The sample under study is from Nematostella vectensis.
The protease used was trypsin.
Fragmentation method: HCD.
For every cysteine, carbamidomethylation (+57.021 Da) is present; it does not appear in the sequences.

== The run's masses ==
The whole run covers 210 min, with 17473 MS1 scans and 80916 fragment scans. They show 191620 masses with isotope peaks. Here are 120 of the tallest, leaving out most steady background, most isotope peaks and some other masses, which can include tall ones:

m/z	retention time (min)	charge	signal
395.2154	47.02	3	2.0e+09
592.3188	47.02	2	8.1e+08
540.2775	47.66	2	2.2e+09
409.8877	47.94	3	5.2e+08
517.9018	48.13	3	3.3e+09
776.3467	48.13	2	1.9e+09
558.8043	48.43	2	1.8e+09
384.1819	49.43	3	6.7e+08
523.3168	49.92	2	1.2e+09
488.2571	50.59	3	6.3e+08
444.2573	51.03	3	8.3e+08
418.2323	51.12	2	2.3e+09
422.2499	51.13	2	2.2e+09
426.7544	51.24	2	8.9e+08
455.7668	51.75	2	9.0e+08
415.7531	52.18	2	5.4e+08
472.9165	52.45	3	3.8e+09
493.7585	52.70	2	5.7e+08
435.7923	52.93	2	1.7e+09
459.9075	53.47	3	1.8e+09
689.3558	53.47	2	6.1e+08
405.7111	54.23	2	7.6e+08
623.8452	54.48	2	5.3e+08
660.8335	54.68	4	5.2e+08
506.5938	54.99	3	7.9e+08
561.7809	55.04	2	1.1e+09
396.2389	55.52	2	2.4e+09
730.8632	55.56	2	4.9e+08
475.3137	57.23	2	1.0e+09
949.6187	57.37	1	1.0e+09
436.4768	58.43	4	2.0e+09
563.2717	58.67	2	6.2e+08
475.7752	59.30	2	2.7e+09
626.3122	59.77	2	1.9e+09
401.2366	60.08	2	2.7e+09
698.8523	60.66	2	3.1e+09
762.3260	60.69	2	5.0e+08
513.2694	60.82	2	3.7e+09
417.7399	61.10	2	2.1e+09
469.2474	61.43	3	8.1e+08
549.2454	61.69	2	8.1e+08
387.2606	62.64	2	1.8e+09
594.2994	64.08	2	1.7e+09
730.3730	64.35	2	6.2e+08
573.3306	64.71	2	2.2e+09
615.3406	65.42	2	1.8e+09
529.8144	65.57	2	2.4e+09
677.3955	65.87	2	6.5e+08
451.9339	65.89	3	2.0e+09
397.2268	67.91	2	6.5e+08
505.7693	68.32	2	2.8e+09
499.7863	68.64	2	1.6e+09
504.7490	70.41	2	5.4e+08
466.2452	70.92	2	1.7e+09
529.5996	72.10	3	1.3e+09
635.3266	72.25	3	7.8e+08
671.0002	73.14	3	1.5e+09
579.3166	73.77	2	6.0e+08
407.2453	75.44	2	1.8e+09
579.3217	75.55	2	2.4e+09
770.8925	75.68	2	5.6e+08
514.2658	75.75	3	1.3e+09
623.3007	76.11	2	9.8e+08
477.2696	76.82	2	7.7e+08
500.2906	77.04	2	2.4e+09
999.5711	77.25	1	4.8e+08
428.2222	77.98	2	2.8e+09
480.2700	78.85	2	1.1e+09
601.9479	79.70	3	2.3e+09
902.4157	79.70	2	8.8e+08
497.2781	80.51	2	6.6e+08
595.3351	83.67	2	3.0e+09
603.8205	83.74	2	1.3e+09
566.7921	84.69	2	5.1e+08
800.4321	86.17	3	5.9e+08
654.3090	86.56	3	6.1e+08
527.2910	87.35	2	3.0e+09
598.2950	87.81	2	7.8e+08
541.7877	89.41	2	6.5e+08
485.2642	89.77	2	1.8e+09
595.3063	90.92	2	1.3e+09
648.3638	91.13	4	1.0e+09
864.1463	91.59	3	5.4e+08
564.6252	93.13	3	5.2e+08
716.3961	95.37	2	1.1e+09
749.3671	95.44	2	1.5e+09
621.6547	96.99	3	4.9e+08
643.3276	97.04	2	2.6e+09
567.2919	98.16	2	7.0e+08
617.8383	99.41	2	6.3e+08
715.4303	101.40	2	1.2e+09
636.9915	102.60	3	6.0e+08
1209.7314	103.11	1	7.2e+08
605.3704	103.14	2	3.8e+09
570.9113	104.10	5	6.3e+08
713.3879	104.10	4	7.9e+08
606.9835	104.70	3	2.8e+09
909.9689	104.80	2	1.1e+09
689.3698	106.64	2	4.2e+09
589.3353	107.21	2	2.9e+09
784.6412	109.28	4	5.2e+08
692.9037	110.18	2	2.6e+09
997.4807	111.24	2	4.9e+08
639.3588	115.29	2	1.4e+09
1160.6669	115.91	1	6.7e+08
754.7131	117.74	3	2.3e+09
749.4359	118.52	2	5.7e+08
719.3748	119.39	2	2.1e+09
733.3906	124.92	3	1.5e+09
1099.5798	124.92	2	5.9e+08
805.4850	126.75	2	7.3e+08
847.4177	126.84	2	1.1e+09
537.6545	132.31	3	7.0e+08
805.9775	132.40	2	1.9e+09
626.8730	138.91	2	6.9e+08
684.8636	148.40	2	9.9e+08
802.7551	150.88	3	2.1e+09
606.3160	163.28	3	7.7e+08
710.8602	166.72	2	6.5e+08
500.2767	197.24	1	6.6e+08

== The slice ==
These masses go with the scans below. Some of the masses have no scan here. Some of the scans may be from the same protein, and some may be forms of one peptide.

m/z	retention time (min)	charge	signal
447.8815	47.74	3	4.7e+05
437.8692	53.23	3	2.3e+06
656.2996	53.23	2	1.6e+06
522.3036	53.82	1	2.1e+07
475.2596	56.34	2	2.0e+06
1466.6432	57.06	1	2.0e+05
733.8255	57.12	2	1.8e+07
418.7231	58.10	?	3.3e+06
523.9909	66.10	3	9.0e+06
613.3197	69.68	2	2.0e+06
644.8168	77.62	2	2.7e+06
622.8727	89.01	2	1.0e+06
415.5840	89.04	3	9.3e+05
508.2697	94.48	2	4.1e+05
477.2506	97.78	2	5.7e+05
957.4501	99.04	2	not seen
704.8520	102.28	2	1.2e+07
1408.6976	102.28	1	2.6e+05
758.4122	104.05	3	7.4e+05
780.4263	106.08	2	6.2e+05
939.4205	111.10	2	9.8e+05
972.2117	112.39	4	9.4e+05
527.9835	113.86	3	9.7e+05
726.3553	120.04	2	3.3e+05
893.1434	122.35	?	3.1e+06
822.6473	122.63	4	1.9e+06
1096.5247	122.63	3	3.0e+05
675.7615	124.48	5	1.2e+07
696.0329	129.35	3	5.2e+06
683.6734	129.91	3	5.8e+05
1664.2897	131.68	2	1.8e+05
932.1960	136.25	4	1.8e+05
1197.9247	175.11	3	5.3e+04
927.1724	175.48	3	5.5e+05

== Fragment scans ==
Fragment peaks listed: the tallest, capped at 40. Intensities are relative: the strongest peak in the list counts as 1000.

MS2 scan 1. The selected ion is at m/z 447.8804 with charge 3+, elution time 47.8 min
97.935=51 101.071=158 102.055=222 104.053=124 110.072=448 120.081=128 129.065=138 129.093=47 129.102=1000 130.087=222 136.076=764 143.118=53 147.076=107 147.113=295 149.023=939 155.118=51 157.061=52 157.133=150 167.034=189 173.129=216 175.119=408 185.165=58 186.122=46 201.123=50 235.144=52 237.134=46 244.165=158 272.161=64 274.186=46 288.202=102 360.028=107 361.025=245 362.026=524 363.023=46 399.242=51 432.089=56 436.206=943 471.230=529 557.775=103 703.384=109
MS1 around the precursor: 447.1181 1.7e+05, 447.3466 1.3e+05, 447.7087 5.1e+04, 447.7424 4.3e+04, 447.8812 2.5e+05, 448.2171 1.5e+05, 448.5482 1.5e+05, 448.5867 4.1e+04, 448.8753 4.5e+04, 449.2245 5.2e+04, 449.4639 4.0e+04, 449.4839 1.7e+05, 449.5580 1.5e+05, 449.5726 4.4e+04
Putative IDs: no confident match

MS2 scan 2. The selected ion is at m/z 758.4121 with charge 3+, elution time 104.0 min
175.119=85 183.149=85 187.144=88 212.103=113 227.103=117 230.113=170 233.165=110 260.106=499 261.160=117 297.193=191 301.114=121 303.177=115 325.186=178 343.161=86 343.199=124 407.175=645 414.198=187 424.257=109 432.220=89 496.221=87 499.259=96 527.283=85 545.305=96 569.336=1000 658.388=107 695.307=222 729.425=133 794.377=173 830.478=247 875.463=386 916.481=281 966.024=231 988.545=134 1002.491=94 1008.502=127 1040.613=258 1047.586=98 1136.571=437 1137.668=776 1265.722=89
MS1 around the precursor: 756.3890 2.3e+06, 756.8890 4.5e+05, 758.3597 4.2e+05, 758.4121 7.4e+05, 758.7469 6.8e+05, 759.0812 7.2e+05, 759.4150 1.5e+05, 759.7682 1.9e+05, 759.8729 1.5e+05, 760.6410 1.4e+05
Putative IDs:
* AGTLVAEASHAQPPITALLEAGR (99%)
Fragment annotation: y1 (175.12); b3-H2O (212.10); b3 (230.11); y3 (303.18); b4-H2O (325.19); b4 (343.20); b5-H2O (424.26); y4 (432.22); y5 (545.31); y11++ (569.34); y6 (658.39); y7 (729.43); y8 (830.48); y18++ (916.48); y19++ (966.02); b11 (1008.50); y10 (1040.61); b12 (1136.57); y11 (1137.67); y12 (1265.72)

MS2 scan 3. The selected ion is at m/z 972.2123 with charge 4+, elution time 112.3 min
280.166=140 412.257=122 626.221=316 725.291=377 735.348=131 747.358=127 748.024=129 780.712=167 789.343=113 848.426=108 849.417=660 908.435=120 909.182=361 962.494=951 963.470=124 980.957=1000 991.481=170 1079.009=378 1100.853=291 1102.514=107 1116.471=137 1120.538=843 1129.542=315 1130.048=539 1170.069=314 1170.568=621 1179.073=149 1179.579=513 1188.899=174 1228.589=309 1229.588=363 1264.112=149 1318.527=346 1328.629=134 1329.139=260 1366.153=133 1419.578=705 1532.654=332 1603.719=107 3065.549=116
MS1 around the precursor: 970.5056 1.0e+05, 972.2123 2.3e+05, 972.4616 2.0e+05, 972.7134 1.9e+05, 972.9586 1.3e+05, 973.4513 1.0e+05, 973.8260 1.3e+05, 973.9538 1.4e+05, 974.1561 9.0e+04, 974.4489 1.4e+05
Putative IDs:
* AMTYAHNYLGQTDHPFLPVTVVAEGKETNDFNSAF at M+1 (70%)
* AMTYAHNYLGQTDHPFLPVTVVAEGKETNDFN[Deamidated]SAF (10%)
* AMTYAHNYLGQTDHPFLPVTVVAEGKETN[Deamidated]DFNSAF (10%)
Fragment annotation, taking the likeliest candidate: b7 (789.34); b17++ (980.96); b19++ (1079.01); b30+++ (1100.85); b20-H2O++ (1120.54); b20++ (1129.54); b20++ isotope (1130.05); b21-H2O++ (1170.07); b21-NH3++ (1170.57); b21++ (1179.07); b21++ isotope (1179.58); b22++ (1228.59); b23++ (1264.11); b24++ (1328.63); b24++ isotope (1329.14); b14 (1603.72)

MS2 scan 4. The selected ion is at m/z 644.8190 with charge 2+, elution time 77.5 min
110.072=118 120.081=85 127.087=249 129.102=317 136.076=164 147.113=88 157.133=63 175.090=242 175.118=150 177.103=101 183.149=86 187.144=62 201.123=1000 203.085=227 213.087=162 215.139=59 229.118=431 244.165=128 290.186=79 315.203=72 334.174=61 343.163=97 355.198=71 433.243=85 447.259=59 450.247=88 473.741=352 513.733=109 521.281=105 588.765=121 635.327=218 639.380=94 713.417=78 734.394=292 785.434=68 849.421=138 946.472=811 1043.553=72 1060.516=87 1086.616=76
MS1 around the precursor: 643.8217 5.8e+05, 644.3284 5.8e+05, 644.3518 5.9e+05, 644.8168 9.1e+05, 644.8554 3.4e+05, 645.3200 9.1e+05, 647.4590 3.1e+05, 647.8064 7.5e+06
Putative IDs:
* DLNPDVNAFQR (99%)
Fragment annotation: immonium F (120.08); y1 (175.12); a2 (201.12); internal-PD (213.09); b2 (229.12); b3 (343.16); y3 (450.25); y8++ (473.74); y4 (521.28); y5 (635.33); y6 (734.39); y7 (849.42); y8 (946.47); y9 (1060.52)

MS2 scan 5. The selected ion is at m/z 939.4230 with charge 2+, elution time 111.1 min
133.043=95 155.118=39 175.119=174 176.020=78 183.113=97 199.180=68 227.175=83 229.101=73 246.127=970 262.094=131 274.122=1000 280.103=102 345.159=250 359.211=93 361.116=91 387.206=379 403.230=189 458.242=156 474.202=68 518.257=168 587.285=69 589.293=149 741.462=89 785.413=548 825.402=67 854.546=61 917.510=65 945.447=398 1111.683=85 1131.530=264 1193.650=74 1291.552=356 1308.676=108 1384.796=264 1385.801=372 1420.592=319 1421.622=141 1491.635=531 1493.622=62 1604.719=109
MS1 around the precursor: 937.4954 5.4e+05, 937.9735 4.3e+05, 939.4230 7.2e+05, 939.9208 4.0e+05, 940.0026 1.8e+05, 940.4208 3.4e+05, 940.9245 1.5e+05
Putative IDs:
* CLIAECWCPVADLDR (99%)
Fragment annotation: a1 (133.04); y1 (175.12); internal-LI-CO (199.18); internal-LI (227.18); a2 (246.13); b2 (274.12); a3 (359.21); internal-AEC (361.12); b3 (387.21); y3 (403.23); b4 (458.24); internal-IAEC (474.20); y4 (518.26); b5 (587.29); y5 (589.29); y7 (785.41); y8 (945.45); y9 (1131.53); y10 (1291.55); y11 (1420.59); y12 (1491.64); y13 (1604.72)

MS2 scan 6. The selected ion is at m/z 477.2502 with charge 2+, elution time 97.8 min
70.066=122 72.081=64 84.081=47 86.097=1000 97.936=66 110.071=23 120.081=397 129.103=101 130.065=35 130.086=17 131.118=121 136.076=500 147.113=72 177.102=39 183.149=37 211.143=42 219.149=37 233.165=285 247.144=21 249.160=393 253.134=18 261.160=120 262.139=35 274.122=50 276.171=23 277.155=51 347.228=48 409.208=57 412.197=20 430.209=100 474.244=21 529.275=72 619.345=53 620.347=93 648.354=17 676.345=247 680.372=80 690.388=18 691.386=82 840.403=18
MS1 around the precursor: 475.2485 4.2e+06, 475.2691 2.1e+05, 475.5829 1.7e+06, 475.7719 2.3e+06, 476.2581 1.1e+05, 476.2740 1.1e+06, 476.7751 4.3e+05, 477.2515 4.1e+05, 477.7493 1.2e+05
Putative IDs:
* LFWCSIK (40%)
* LCFWSLK (20%)
Fragment annotation, taking the likeliest candidate: immonium K-NH3 (84.08); immonium L/I (86.10); immonium F (120.08); y1-H2O (129.10); y1-NH3 (130.09); y1 (147.11); a2 (233.17); b2 (261.16); y3 (347.23); y6-NH3++ (412.20); y6 (840.40)

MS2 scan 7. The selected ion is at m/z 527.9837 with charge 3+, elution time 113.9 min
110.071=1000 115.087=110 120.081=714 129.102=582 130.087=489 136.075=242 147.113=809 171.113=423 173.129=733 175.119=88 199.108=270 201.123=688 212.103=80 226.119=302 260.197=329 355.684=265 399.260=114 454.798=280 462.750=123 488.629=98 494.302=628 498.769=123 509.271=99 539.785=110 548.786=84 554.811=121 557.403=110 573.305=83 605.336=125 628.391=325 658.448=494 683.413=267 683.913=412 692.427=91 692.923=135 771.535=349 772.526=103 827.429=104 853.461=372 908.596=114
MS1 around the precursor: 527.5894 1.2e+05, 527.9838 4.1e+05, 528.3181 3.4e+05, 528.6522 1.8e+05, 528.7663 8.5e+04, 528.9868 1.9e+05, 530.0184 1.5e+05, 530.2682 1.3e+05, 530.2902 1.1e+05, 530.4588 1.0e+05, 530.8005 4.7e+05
Putative IDs:
* TPQSLFHLTALLIK (99%)
Fragment annotation: immonium H (110.07); immonium F (120.08); y1-H2O (129.10); y1-NH3 (130.09); y1 (147.11); a2 (171.11); internal-SL-CO (173.13); b2 (199.11); internal-SL (201.12); internal-PQ (226.12); y2 (260.20); internal-LTAL (399.26); y8++ (454.80); b8++ (462.75); y13+++ (494.30); b5-H2O (509.27); b10-H2O++ (539.79); b10++ (548.79); y5 (557.40); internal-PQSLF (573.31); b11++ (605.34); y11++ (628.39); y6 (658.45); y12-H2O++ (683.41); y12-NH3++ (683.91); y12++ (692.43); y12++ isotope (692.92); y7 (771.54); y8 (908.60)

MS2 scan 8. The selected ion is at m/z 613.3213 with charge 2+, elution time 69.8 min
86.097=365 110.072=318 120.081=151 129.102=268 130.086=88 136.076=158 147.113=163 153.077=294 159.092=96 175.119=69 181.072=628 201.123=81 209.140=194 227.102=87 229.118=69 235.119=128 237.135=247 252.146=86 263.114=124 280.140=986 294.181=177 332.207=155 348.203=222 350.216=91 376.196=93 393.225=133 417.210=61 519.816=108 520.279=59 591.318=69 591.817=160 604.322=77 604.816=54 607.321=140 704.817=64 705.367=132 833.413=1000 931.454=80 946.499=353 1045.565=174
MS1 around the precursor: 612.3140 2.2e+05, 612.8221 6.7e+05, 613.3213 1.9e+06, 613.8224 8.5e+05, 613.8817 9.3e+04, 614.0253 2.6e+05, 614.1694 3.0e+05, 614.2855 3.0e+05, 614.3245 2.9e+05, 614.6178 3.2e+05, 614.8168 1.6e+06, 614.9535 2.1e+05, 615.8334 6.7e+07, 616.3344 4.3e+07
Putative IDs:
* [Carbamyl]-HVLPEAYTPR (85%)
Fragment annotation: immonium L/I (86.10); immonium H (110.07); immonium Y (136.08); a1 (153.08); y1 (175.12); b1 (181.07); internal-PE (227.10); a2 (252.15); b2 (280.14); b3 (393.23); y7++ (417.21); y5 (607.32); y7 (833.41); y8 (946.50); y9 (1045.57)

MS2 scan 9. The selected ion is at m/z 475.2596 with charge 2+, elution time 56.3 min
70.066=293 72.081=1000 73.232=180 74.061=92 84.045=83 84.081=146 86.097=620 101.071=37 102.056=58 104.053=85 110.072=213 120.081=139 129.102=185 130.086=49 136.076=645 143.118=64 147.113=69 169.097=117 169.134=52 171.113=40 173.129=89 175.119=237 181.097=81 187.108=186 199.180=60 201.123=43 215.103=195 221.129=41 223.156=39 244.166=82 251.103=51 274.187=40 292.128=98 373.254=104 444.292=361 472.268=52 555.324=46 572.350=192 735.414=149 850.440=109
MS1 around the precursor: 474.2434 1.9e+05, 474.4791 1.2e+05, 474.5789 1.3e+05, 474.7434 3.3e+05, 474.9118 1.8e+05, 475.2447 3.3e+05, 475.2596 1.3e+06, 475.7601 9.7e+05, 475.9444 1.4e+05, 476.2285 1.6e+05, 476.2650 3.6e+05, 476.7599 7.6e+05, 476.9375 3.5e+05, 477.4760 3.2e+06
Putative IDs:
* VDYQAVVR (99%)
Fragment annotation: immonium V (72.08); immonium Q-NH3 (84.05); immonium Q (101.07); immonium Y (136.08); internal-AV-CO (143.12); internal-AV (171.11); y1 (175.12); a2 (187.11); b2 (215.10); y2 (274.19); internal-YQ (292.13); y3 (373.25); y4 (444.29); y5-NH3 (555.32); y5 (572.35); y6 (735.41); y7 (850.44)

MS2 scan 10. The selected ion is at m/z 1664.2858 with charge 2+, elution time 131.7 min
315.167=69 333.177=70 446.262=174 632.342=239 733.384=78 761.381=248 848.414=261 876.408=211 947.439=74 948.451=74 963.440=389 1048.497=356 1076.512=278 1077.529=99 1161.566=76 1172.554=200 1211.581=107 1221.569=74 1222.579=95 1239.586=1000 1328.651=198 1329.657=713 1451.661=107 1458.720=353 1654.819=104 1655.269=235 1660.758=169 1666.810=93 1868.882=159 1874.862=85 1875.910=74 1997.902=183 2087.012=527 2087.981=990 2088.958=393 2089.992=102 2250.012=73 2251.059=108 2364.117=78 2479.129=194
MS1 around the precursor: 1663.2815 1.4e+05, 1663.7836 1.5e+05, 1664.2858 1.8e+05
Putative IDs: unassigned

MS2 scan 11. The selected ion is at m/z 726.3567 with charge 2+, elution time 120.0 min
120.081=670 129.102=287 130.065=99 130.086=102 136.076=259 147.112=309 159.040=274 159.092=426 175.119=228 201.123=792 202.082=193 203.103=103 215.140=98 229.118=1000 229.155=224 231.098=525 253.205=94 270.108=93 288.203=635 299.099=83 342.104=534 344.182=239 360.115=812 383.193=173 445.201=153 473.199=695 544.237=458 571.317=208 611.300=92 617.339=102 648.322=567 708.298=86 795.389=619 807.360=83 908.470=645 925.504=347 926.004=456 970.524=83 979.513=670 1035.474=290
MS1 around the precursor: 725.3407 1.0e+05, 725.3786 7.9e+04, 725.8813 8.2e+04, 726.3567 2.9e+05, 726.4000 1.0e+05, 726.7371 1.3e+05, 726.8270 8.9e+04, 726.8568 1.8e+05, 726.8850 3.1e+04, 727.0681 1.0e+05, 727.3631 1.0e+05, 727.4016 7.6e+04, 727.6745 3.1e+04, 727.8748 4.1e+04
Putative IDs:
* [Carbamyl]-DSNLALFGSDLEK (90%)
Fragment annotation: immonium F (120.08); y1-H2O (129.10); y1-NH3 (130.09); y1 (147.11); b1 (159.04); internal-DL-CO (201.12); internal-SN (202.08); internal-DL (229.12); b3-H2O (342.10); b3 (360.12); a4 (445.20); b4 (473.20); b5 (544.24); y6 (648.32); y7 (795.39); y8 (908.47); y9 (979.51)

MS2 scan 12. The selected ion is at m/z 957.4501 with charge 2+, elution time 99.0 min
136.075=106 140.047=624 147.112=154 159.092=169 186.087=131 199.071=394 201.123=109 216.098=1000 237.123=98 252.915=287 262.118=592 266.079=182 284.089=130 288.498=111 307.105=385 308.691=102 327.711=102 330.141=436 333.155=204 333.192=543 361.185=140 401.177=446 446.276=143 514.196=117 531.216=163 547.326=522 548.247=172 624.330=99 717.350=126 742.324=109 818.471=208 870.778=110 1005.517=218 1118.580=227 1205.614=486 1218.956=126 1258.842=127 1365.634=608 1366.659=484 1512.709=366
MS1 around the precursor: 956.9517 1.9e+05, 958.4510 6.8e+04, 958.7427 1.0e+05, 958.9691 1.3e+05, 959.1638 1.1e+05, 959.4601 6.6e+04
Putative IDs:
* SQNAFCSGGADSAITLWK at M+1 (99%)
Fragment annotation: y1 (147.11); immonium W (159.09); internal-NA (186.09); b2-NH3 (199.07); b2 (216.10); b3 (330.14); internal-NAF (333.16); y2 (333.19); b4 (401.18); y3 (446.28); b5-NH3 (531.22); y4 (547.33); b5 (548.25); y7 (818.47); y11 (1118.58); y12 (1205.61); y13 (1365.63); y14 (1512.71)

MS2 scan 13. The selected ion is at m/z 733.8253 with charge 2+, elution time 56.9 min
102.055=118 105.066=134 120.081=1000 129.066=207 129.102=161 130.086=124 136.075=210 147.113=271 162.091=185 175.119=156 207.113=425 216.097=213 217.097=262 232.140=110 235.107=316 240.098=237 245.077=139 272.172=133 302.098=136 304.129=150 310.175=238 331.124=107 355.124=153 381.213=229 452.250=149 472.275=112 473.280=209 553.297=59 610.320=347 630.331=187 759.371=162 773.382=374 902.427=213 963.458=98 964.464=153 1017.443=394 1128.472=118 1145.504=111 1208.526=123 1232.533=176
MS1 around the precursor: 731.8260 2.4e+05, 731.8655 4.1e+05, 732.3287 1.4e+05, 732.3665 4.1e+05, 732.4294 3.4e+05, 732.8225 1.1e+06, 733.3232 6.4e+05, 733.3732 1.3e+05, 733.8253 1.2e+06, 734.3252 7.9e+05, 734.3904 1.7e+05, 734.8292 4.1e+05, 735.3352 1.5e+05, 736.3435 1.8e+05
Putative IDs:
* FSSQDEYGTAAYK (99%)
Fragment annotation: immonium E (102.06); immonium F (120.08); y1-H2O (129.10); y1-NH3 (130.09); immonium Y (136.08); y1 (147.11); a2 (207.11); internal-SQ (216.10); b2-H2O (217.10); b2 (235.11); internal-DE (245.08); b3-H2O (304.13); y2 (310.18); internal-SQD (331.12); y3 (381.21); y4 (452.25); y5 (553.30); y6 (610.32); y7 (773.38); y8 (902.43); y9 (1017.44); y10-NH3 (1128.47); y10 (1145.50); y11 (1232.53)

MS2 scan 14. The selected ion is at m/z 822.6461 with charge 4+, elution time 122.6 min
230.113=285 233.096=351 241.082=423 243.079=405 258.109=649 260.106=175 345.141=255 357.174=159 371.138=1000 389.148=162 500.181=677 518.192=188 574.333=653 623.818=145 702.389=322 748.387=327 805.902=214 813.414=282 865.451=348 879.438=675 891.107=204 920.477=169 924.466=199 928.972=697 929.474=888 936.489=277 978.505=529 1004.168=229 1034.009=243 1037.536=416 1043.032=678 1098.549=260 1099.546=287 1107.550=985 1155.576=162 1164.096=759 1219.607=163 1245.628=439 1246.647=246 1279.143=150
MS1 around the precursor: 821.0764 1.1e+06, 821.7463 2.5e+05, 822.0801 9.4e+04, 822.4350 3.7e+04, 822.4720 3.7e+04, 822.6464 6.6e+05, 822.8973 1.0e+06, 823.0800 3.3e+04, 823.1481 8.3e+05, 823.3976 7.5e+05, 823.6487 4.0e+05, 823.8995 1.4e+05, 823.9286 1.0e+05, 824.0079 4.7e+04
Putative IDs:
* EMQEVDTQLEEVVFDHLHATAYQGTALGR (99%)
Fragment annotation: internal-TQ (230.11); a2 (233.10); b2-H2O (243.08); internal-QE (258.11); internal-MQ (260.11); internal-DTQ (345.14); internal-QEV (357.17); b3-H2O (371.14); b3 (389.15); b4-H2O (500.18); b4 (518.19); y6 (574.33); y7 (702.39); y14++ (748.39); y15++ (805.90); y8 (865.45); y16++ (879.44); y24+++ (891.11); y17++ (928.97); y17++ isotope (929.47); y9 (936.49); y18++ (978.51); y10 (1037.54); y19++ (1043.03); y20-H2O++ (1098.55); y20++ (1107.55); y21-NH3++ (1155.58); y21++ (1164.10); y22-NH3++ (1219.61); y12 (1245.63)

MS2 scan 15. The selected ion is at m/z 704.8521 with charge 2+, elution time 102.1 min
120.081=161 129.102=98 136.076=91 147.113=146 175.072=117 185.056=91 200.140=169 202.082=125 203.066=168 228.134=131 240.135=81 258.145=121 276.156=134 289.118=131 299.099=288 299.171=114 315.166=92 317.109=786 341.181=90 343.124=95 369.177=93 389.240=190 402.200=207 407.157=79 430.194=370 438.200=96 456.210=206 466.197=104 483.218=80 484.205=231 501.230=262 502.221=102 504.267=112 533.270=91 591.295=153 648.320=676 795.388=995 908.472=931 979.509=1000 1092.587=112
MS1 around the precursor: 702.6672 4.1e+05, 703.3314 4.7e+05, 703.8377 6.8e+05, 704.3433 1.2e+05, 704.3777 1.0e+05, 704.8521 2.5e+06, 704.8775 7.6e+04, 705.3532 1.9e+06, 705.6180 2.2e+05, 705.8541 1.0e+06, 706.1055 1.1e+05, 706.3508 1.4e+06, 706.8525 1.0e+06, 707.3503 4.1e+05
Against scan 11, the neutral mass is about 43.01 Da lighter. Shared peaks include scan 11's y1, y6, y7, y8 and y9. Moved by the same mass: scan 11's b3 to 317.11, b4 to 430.19, b5 to 501.23.
Putative IDs:
* DSNLALFGSDLEK (99%)
Fragment annotation: immonium F (120.08); y1-H2O (129.10); y1 (147.11); a2 (175.07); b2-H2O (185.06); internal-NL-CO (200.14); internal-SN (202.08); b2 (203.07); internal-NL (228.13); y2-H2O (258.15); y2 (276.16); a3 (289.12); b3-H2O (299.10); internal-NLA (299.17); internal-SNL (315.17); b3 (317.11); y3 (389.24); a4 (402.20); internal-FGSD (407.16); b4 (430.19); b5-H2O (483.22); b5-NH3 (484.21); b5 (501.23); y4 (504.27); y5 (591.30); y6 (648.32); y7 (795.39); y8 (908.47); y9 (979.51); y10 (1092.59)

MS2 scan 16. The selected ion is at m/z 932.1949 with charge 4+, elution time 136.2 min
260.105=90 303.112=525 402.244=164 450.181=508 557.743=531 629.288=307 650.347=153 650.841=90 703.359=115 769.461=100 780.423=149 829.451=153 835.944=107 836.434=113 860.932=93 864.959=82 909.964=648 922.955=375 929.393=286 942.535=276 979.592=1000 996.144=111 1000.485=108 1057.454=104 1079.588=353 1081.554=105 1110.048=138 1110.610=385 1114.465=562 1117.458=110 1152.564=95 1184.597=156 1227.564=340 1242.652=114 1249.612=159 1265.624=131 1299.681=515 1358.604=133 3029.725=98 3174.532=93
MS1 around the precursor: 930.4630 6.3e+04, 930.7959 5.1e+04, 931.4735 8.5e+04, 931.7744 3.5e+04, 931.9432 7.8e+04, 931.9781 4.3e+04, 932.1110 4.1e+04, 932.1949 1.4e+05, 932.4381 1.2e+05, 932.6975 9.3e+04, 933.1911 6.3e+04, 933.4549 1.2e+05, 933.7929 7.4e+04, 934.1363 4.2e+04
Putative IDs:
* RDDEIGAGDQGLMFGYATDETEELMPLTTVLAHK at M+2 (90%)
Fragment annotation: b11++ (557.74); b5 (629.29); y7 (769.46); b9 (929.39); y9 (979.59); b10 (1057.45); y19++ (1081.55); y20++ (1110.05); b11 (1114.47); b12 (1227.56); b13 (1358.60)

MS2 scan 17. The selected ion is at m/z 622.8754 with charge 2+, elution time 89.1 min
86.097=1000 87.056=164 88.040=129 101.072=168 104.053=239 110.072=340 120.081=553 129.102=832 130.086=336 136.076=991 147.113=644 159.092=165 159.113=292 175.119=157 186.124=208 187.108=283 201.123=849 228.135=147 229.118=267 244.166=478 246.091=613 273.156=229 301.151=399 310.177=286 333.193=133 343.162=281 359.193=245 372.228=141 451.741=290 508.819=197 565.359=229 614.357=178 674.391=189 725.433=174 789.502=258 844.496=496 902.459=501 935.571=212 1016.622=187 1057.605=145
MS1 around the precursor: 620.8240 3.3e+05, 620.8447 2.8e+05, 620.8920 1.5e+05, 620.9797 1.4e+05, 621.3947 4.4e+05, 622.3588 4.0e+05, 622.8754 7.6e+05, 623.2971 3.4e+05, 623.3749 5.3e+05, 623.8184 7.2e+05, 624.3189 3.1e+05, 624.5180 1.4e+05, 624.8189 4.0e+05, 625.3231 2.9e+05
Putative IDs:
* DLNLLRPIYK (90%)
Fragment annotation: immonium L/I (86.10); immonium N (87.06); a1 (88.04); y1-H2O (129.10); y1-NH3 (130.09); immonium Y (136.08); y1 (147.11); a2 (201.12); internal-LN (228.14); b2 (229.12); y2 (310.18); b3 (343.16); y8++ (508.82); y9++ (565.36); prec-NH3++ (614.36); b6 (725.43); y6 (789.50); b8 (935.57); y8 (1016.62)

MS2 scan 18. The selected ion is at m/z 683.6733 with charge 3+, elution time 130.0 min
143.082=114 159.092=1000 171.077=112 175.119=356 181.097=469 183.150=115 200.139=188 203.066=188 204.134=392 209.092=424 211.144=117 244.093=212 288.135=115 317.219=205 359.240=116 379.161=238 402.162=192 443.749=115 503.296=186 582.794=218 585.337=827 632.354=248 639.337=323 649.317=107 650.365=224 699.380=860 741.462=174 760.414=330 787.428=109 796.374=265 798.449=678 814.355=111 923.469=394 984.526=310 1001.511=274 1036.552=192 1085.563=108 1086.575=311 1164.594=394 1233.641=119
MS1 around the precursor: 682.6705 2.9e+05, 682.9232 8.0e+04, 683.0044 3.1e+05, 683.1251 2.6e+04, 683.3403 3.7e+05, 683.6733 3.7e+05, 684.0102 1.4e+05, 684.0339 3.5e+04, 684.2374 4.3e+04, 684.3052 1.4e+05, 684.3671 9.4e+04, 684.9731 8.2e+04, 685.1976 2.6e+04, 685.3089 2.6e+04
Putative IDs:
* EPSTENLLYDVHFWIGK at M+1 (65%)
* EPSTEN[Deamidated]LLYDVHFWIGK (30%)
Fragment annotation, taking the likeliest candidate: immonium W (159.09); y2 (204.13); b2-H2O (209.09); y3 (317.22); y7++ (443.75); y4 (503.30); y9++ (582.79); y10++ (639.34); y5 (650.37); y6 (787.43); y8 (1001.51); y9 (1164.59)

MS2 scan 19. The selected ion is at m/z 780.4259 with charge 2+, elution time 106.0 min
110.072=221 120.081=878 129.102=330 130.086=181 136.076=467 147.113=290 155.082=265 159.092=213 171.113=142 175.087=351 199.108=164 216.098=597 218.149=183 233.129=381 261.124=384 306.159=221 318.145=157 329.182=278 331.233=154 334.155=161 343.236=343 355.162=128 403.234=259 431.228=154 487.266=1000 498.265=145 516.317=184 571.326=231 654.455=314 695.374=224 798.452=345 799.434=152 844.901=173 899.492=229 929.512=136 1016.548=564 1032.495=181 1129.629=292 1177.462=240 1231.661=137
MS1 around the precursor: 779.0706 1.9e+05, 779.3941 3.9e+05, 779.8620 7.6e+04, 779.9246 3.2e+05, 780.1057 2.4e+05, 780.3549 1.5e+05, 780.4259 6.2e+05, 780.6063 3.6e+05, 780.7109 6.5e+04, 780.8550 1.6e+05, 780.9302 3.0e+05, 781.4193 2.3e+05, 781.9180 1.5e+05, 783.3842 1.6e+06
Putative IDs:
* LGPYLSCDPILLAK (99%)
Fragment annotation: y1-H2O (129.10); y1-NH3 (130.09); immonium Y (136.08); y1 (147.11); b2 (171.11); y2 (218.15); internal-GPY (318.15); y3 (331.23); a4 (403.23); b4 (431.23); y6 (654.46); y12++ (695.37); y8 (929.51); y9 (1016.55); y10 (1129.63)

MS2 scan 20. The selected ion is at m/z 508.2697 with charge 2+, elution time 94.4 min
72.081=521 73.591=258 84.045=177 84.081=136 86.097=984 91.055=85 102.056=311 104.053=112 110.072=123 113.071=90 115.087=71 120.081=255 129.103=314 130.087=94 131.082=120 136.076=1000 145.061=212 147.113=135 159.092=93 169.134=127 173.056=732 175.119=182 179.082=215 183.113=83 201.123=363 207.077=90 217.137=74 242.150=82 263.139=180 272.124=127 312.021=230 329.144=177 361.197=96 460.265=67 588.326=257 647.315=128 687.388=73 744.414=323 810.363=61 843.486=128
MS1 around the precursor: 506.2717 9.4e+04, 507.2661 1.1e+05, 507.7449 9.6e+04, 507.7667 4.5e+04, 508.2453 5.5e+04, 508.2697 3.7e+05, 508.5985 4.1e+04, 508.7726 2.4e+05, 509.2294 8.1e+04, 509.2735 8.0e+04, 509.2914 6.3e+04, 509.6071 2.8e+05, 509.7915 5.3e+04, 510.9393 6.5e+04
Putative IDs:
* [Carbamyl]-EVGVQVWR (90%)
Fragment annotation: immonium V (72.08); immonium E-H2O (84.05); immonium E (102.06); a1 (145.06); immonium W (159.09); b1 (173.06); y1 (175.12); b2 (272.12); b3 (329.14); y2 (361.20); y3 (460.27); y4 (588.33); y5 (687.39); y6 (744.41); y7 (843.49)

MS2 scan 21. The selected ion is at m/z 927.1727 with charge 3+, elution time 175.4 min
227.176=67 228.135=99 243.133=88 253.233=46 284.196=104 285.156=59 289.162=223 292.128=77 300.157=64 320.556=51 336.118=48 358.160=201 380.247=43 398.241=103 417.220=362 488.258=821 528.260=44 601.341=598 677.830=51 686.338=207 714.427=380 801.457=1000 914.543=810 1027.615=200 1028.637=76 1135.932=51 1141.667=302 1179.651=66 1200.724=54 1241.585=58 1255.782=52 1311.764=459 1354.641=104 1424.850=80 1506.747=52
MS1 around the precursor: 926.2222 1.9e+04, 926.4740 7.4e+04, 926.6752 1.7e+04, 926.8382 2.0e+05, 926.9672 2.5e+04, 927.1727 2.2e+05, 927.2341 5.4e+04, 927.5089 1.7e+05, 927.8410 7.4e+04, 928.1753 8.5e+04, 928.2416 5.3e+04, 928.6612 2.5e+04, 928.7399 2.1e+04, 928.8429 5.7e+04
Putative IDs:
* GILEDSAYTYQLLGLNLLSLLAQNR at M+1 (90%)
Fragment annotation: internal-IL (227.18); internal-LN (228.14); internal-LE (243.13); b3 (284.20); internal-GLN (285.16); y2 (289.16); internal-YQ (292.13); internal-LED (358.16); internal-LGLN (398.24); y3 (417.22); y4 (488.26); b5 (528.26); y5 (601.34); b7 (686.34); y6 (714.43); y7 (801.46); y8 (914.54); y9 (1027.62); y10 (1141.67); b11 (1241.59); y12 (1311.76); b12 (1354.64); y13 (1424.85); b14-H2O (1506.75)

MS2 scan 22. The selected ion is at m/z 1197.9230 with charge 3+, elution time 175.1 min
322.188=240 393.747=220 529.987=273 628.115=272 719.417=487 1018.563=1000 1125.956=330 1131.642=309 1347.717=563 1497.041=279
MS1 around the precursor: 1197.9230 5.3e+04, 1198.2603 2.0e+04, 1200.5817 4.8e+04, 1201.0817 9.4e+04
Putative IDs:
* SEEMTLAQIFLQSEAAYACVSELGELGLVQFR at M+2 (55%)
Fragment annotation: y2 (322.19); y6 (719.42); y9 (1018.56); y10 (1131.64); y12 (1347.72)

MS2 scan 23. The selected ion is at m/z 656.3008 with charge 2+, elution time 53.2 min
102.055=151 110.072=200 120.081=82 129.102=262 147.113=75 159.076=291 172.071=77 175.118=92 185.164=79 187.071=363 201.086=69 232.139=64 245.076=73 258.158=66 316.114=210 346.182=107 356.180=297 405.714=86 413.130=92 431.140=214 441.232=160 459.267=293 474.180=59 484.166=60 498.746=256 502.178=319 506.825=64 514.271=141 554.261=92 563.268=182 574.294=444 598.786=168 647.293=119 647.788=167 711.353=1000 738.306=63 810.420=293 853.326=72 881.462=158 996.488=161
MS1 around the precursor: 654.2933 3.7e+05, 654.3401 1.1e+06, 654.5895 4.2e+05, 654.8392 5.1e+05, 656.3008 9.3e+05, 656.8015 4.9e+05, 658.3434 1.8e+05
Putative IDs:
* DAEDAVHDLNGR (99%)
Fragment annotation: immonium E (102.06); immonium H (110.07); a2 (159.08); internal-NG (172.07); y1 (175.12); b2 (187.07); internal-AE (201.09); y2 (232.14); internal-ED (245.08); b3 (316.11); y3 (346.18); y6++ (356.18); y7++ (405.71); b4-H2O (413.13); b4 (431.14); y8++ (441.23); y4 (459.27); a5 (474.18); b5-H2O (484.17); y9++ (498.75); b5 (502.18); y10-H2O++ (554.26); y10++ (563.27); y5 (574.29); y11++ (598.79); prec-H2O++ (647.29); prec-NH3++ (647.79); y6 (711.35); b7 (738.31); y7 (810.42); b8 (853.33); y8 (881.46); y9 (996.49)

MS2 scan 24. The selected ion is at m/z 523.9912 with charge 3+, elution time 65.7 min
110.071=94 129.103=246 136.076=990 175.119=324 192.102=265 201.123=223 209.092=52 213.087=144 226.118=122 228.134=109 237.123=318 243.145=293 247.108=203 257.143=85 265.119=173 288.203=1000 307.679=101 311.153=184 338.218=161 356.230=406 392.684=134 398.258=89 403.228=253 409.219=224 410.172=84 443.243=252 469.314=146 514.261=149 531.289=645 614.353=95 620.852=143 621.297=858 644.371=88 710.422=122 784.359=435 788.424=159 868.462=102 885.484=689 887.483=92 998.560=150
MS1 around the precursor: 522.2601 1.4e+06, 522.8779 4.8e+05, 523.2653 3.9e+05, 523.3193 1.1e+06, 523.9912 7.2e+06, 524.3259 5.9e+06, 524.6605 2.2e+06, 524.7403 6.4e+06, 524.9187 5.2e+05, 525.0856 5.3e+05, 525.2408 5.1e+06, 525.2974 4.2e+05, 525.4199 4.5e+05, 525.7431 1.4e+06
Putative IDs: not identified

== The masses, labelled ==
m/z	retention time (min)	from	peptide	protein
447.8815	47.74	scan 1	unknown	-
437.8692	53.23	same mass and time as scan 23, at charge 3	DAEDAVHDLNGR	RRM domain-containing protein (A7SAJ5)
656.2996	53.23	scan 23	DAEDAVHDLNGR	RRM domain-containing protein (A7SAJ5)
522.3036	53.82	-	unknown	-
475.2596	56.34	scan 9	VDYQAVVR	S-adenosylmethionine synthase (A7RTZ9)
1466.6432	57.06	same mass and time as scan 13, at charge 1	FSSQDEYGTAAYK	Gelsolin-like domain-containing protein (A7RZ88)
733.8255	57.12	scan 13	FSSQDEYGTAAYK	Gelsolin-like domain-containing protein (A7RZ88)
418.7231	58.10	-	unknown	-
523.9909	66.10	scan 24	unknown	-
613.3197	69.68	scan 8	[Carbamyl]-HVLPEAYTPR	Gelsolin-like domain-containing protein (A7RZ88)
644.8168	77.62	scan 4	DLNPDVNAFQR	V-type proton ATPase subunit a (A7S1B9)
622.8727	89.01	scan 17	DLNLLRPIYK	S-adenosylmethionine synthase (A7RTZ9)
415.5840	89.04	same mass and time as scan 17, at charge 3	DLNLLRPIYK	S-adenosylmethionine synthase (A7RTZ9)
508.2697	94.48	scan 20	[Carbamyl]-EVGVQVWR	Gelsolin-like domain-containing protein (A7RZ88)
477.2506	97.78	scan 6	LFWCSIK (only a guess)	-
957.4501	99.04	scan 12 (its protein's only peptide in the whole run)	SQNAFCSGGADSAITLWK at M+1	U3 small nucleolar RNA-associated protein 13 C-terminal domain-containing protein (A7STS6) (rests on one peptide)
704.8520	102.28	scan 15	DSNLALFGSDLEK	Gelsolin-like domain-containing protein (A7RZ88)
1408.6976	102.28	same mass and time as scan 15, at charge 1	DSNLALFGSDLEK	Gelsolin-like domain-containing protein (A7RZ88)
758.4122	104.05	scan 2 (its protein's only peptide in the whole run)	AGTLVAEASHAQPPITALLEAGR	Uncharacterized protein (A7RJJ8) (rests on one peptide)
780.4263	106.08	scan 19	LGPYLSCDPILLAK	THO complex subunit 2 (A7RFE1)
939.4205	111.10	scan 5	CLIAECWCPVADLDR	V-type proton ATPase subunit a (A7S1B9)
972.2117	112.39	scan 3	AMTYAHNYLGQTDHPFLPVTVVAEGKETNDFNSAF at M+1 (uncertain)	Gelsolin-like domain-containing protein (A7RZ88)
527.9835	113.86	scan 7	TPQSLFHLTALLIK	THO complex subunit 2 (A7RFE1)
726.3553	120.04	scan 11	[Carbamyl]-DSNLALFGSDLEK	Gelsolin-like domain-containing protein (A7RZ88)
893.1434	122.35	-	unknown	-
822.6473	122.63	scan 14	EMQEVDTQLEEVVFDHLHATAYQGTALGR	Mitochondrial-processing peptidase subunit beta (A7S9Y6)
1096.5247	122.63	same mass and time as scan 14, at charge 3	EMQEVDTQLEEVVFDHLHATAYQGTALGR	Mitochondrial-processing peptidase subunit beta (A7S9Y6)
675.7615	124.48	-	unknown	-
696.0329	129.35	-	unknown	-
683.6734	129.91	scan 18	EPSTENLLYDVHFWIGK at M+1 (uncertain)	Gelsolin-like domain-containing protein (A7RZ88)
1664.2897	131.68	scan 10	unknown	-
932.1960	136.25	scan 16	RDDEIGAGDQGLMFGYATDETEELMPLTTVLAHK at M+2	S-adenosylmethionine synthase (A7RTZ9)
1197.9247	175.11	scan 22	SEEMTLAQIFLQSEAAYACVSELGELGLVQFR at M+2 (uncertain)	V-type proton ATPase subunit a (A7S1B9), if the peptide is right
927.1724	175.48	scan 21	GILEDSAYTYQLLGLNLLSLLAQNR at M+1	26S proteasome non-ATPase regulatory subunit 8 (A7SIL7)

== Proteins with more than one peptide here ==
- Scans 3, 8, 11, 13, 15, 18 and 20: 6 peptides of Gelsolin-like domain-containing protein (NEMVEDRAFT_v1g98476, A7RZ88). These scans cover residues 14-26, 45-52, 83-112, 158-167 and 314-348 of its 348 residues.
- Scans 4 and 5: 2 peptides of V-type proton ATPase subunit a (NEMVEDRAFT_v1g234753, A7S1B9). These scans cover residues 39-49 and 327-341 of its 843 residues. Scan 22 may belong here too.
- Scans 7 and 19: 2 peptides of THO complex subunit 2 (NEMVEDRAFT_v1g80056, A7RFE1). These scans cover residues 107-120 and 283-296 of its 1037 residues.
- Scans 9, 16 and 17: 3 peptides of S-adenosylmethionine synthase (NEMVEDRAFT_v1g181936, A7RTZ9). These scans cover residues 111-118, 160-193 and 397-406 of its 428 residues.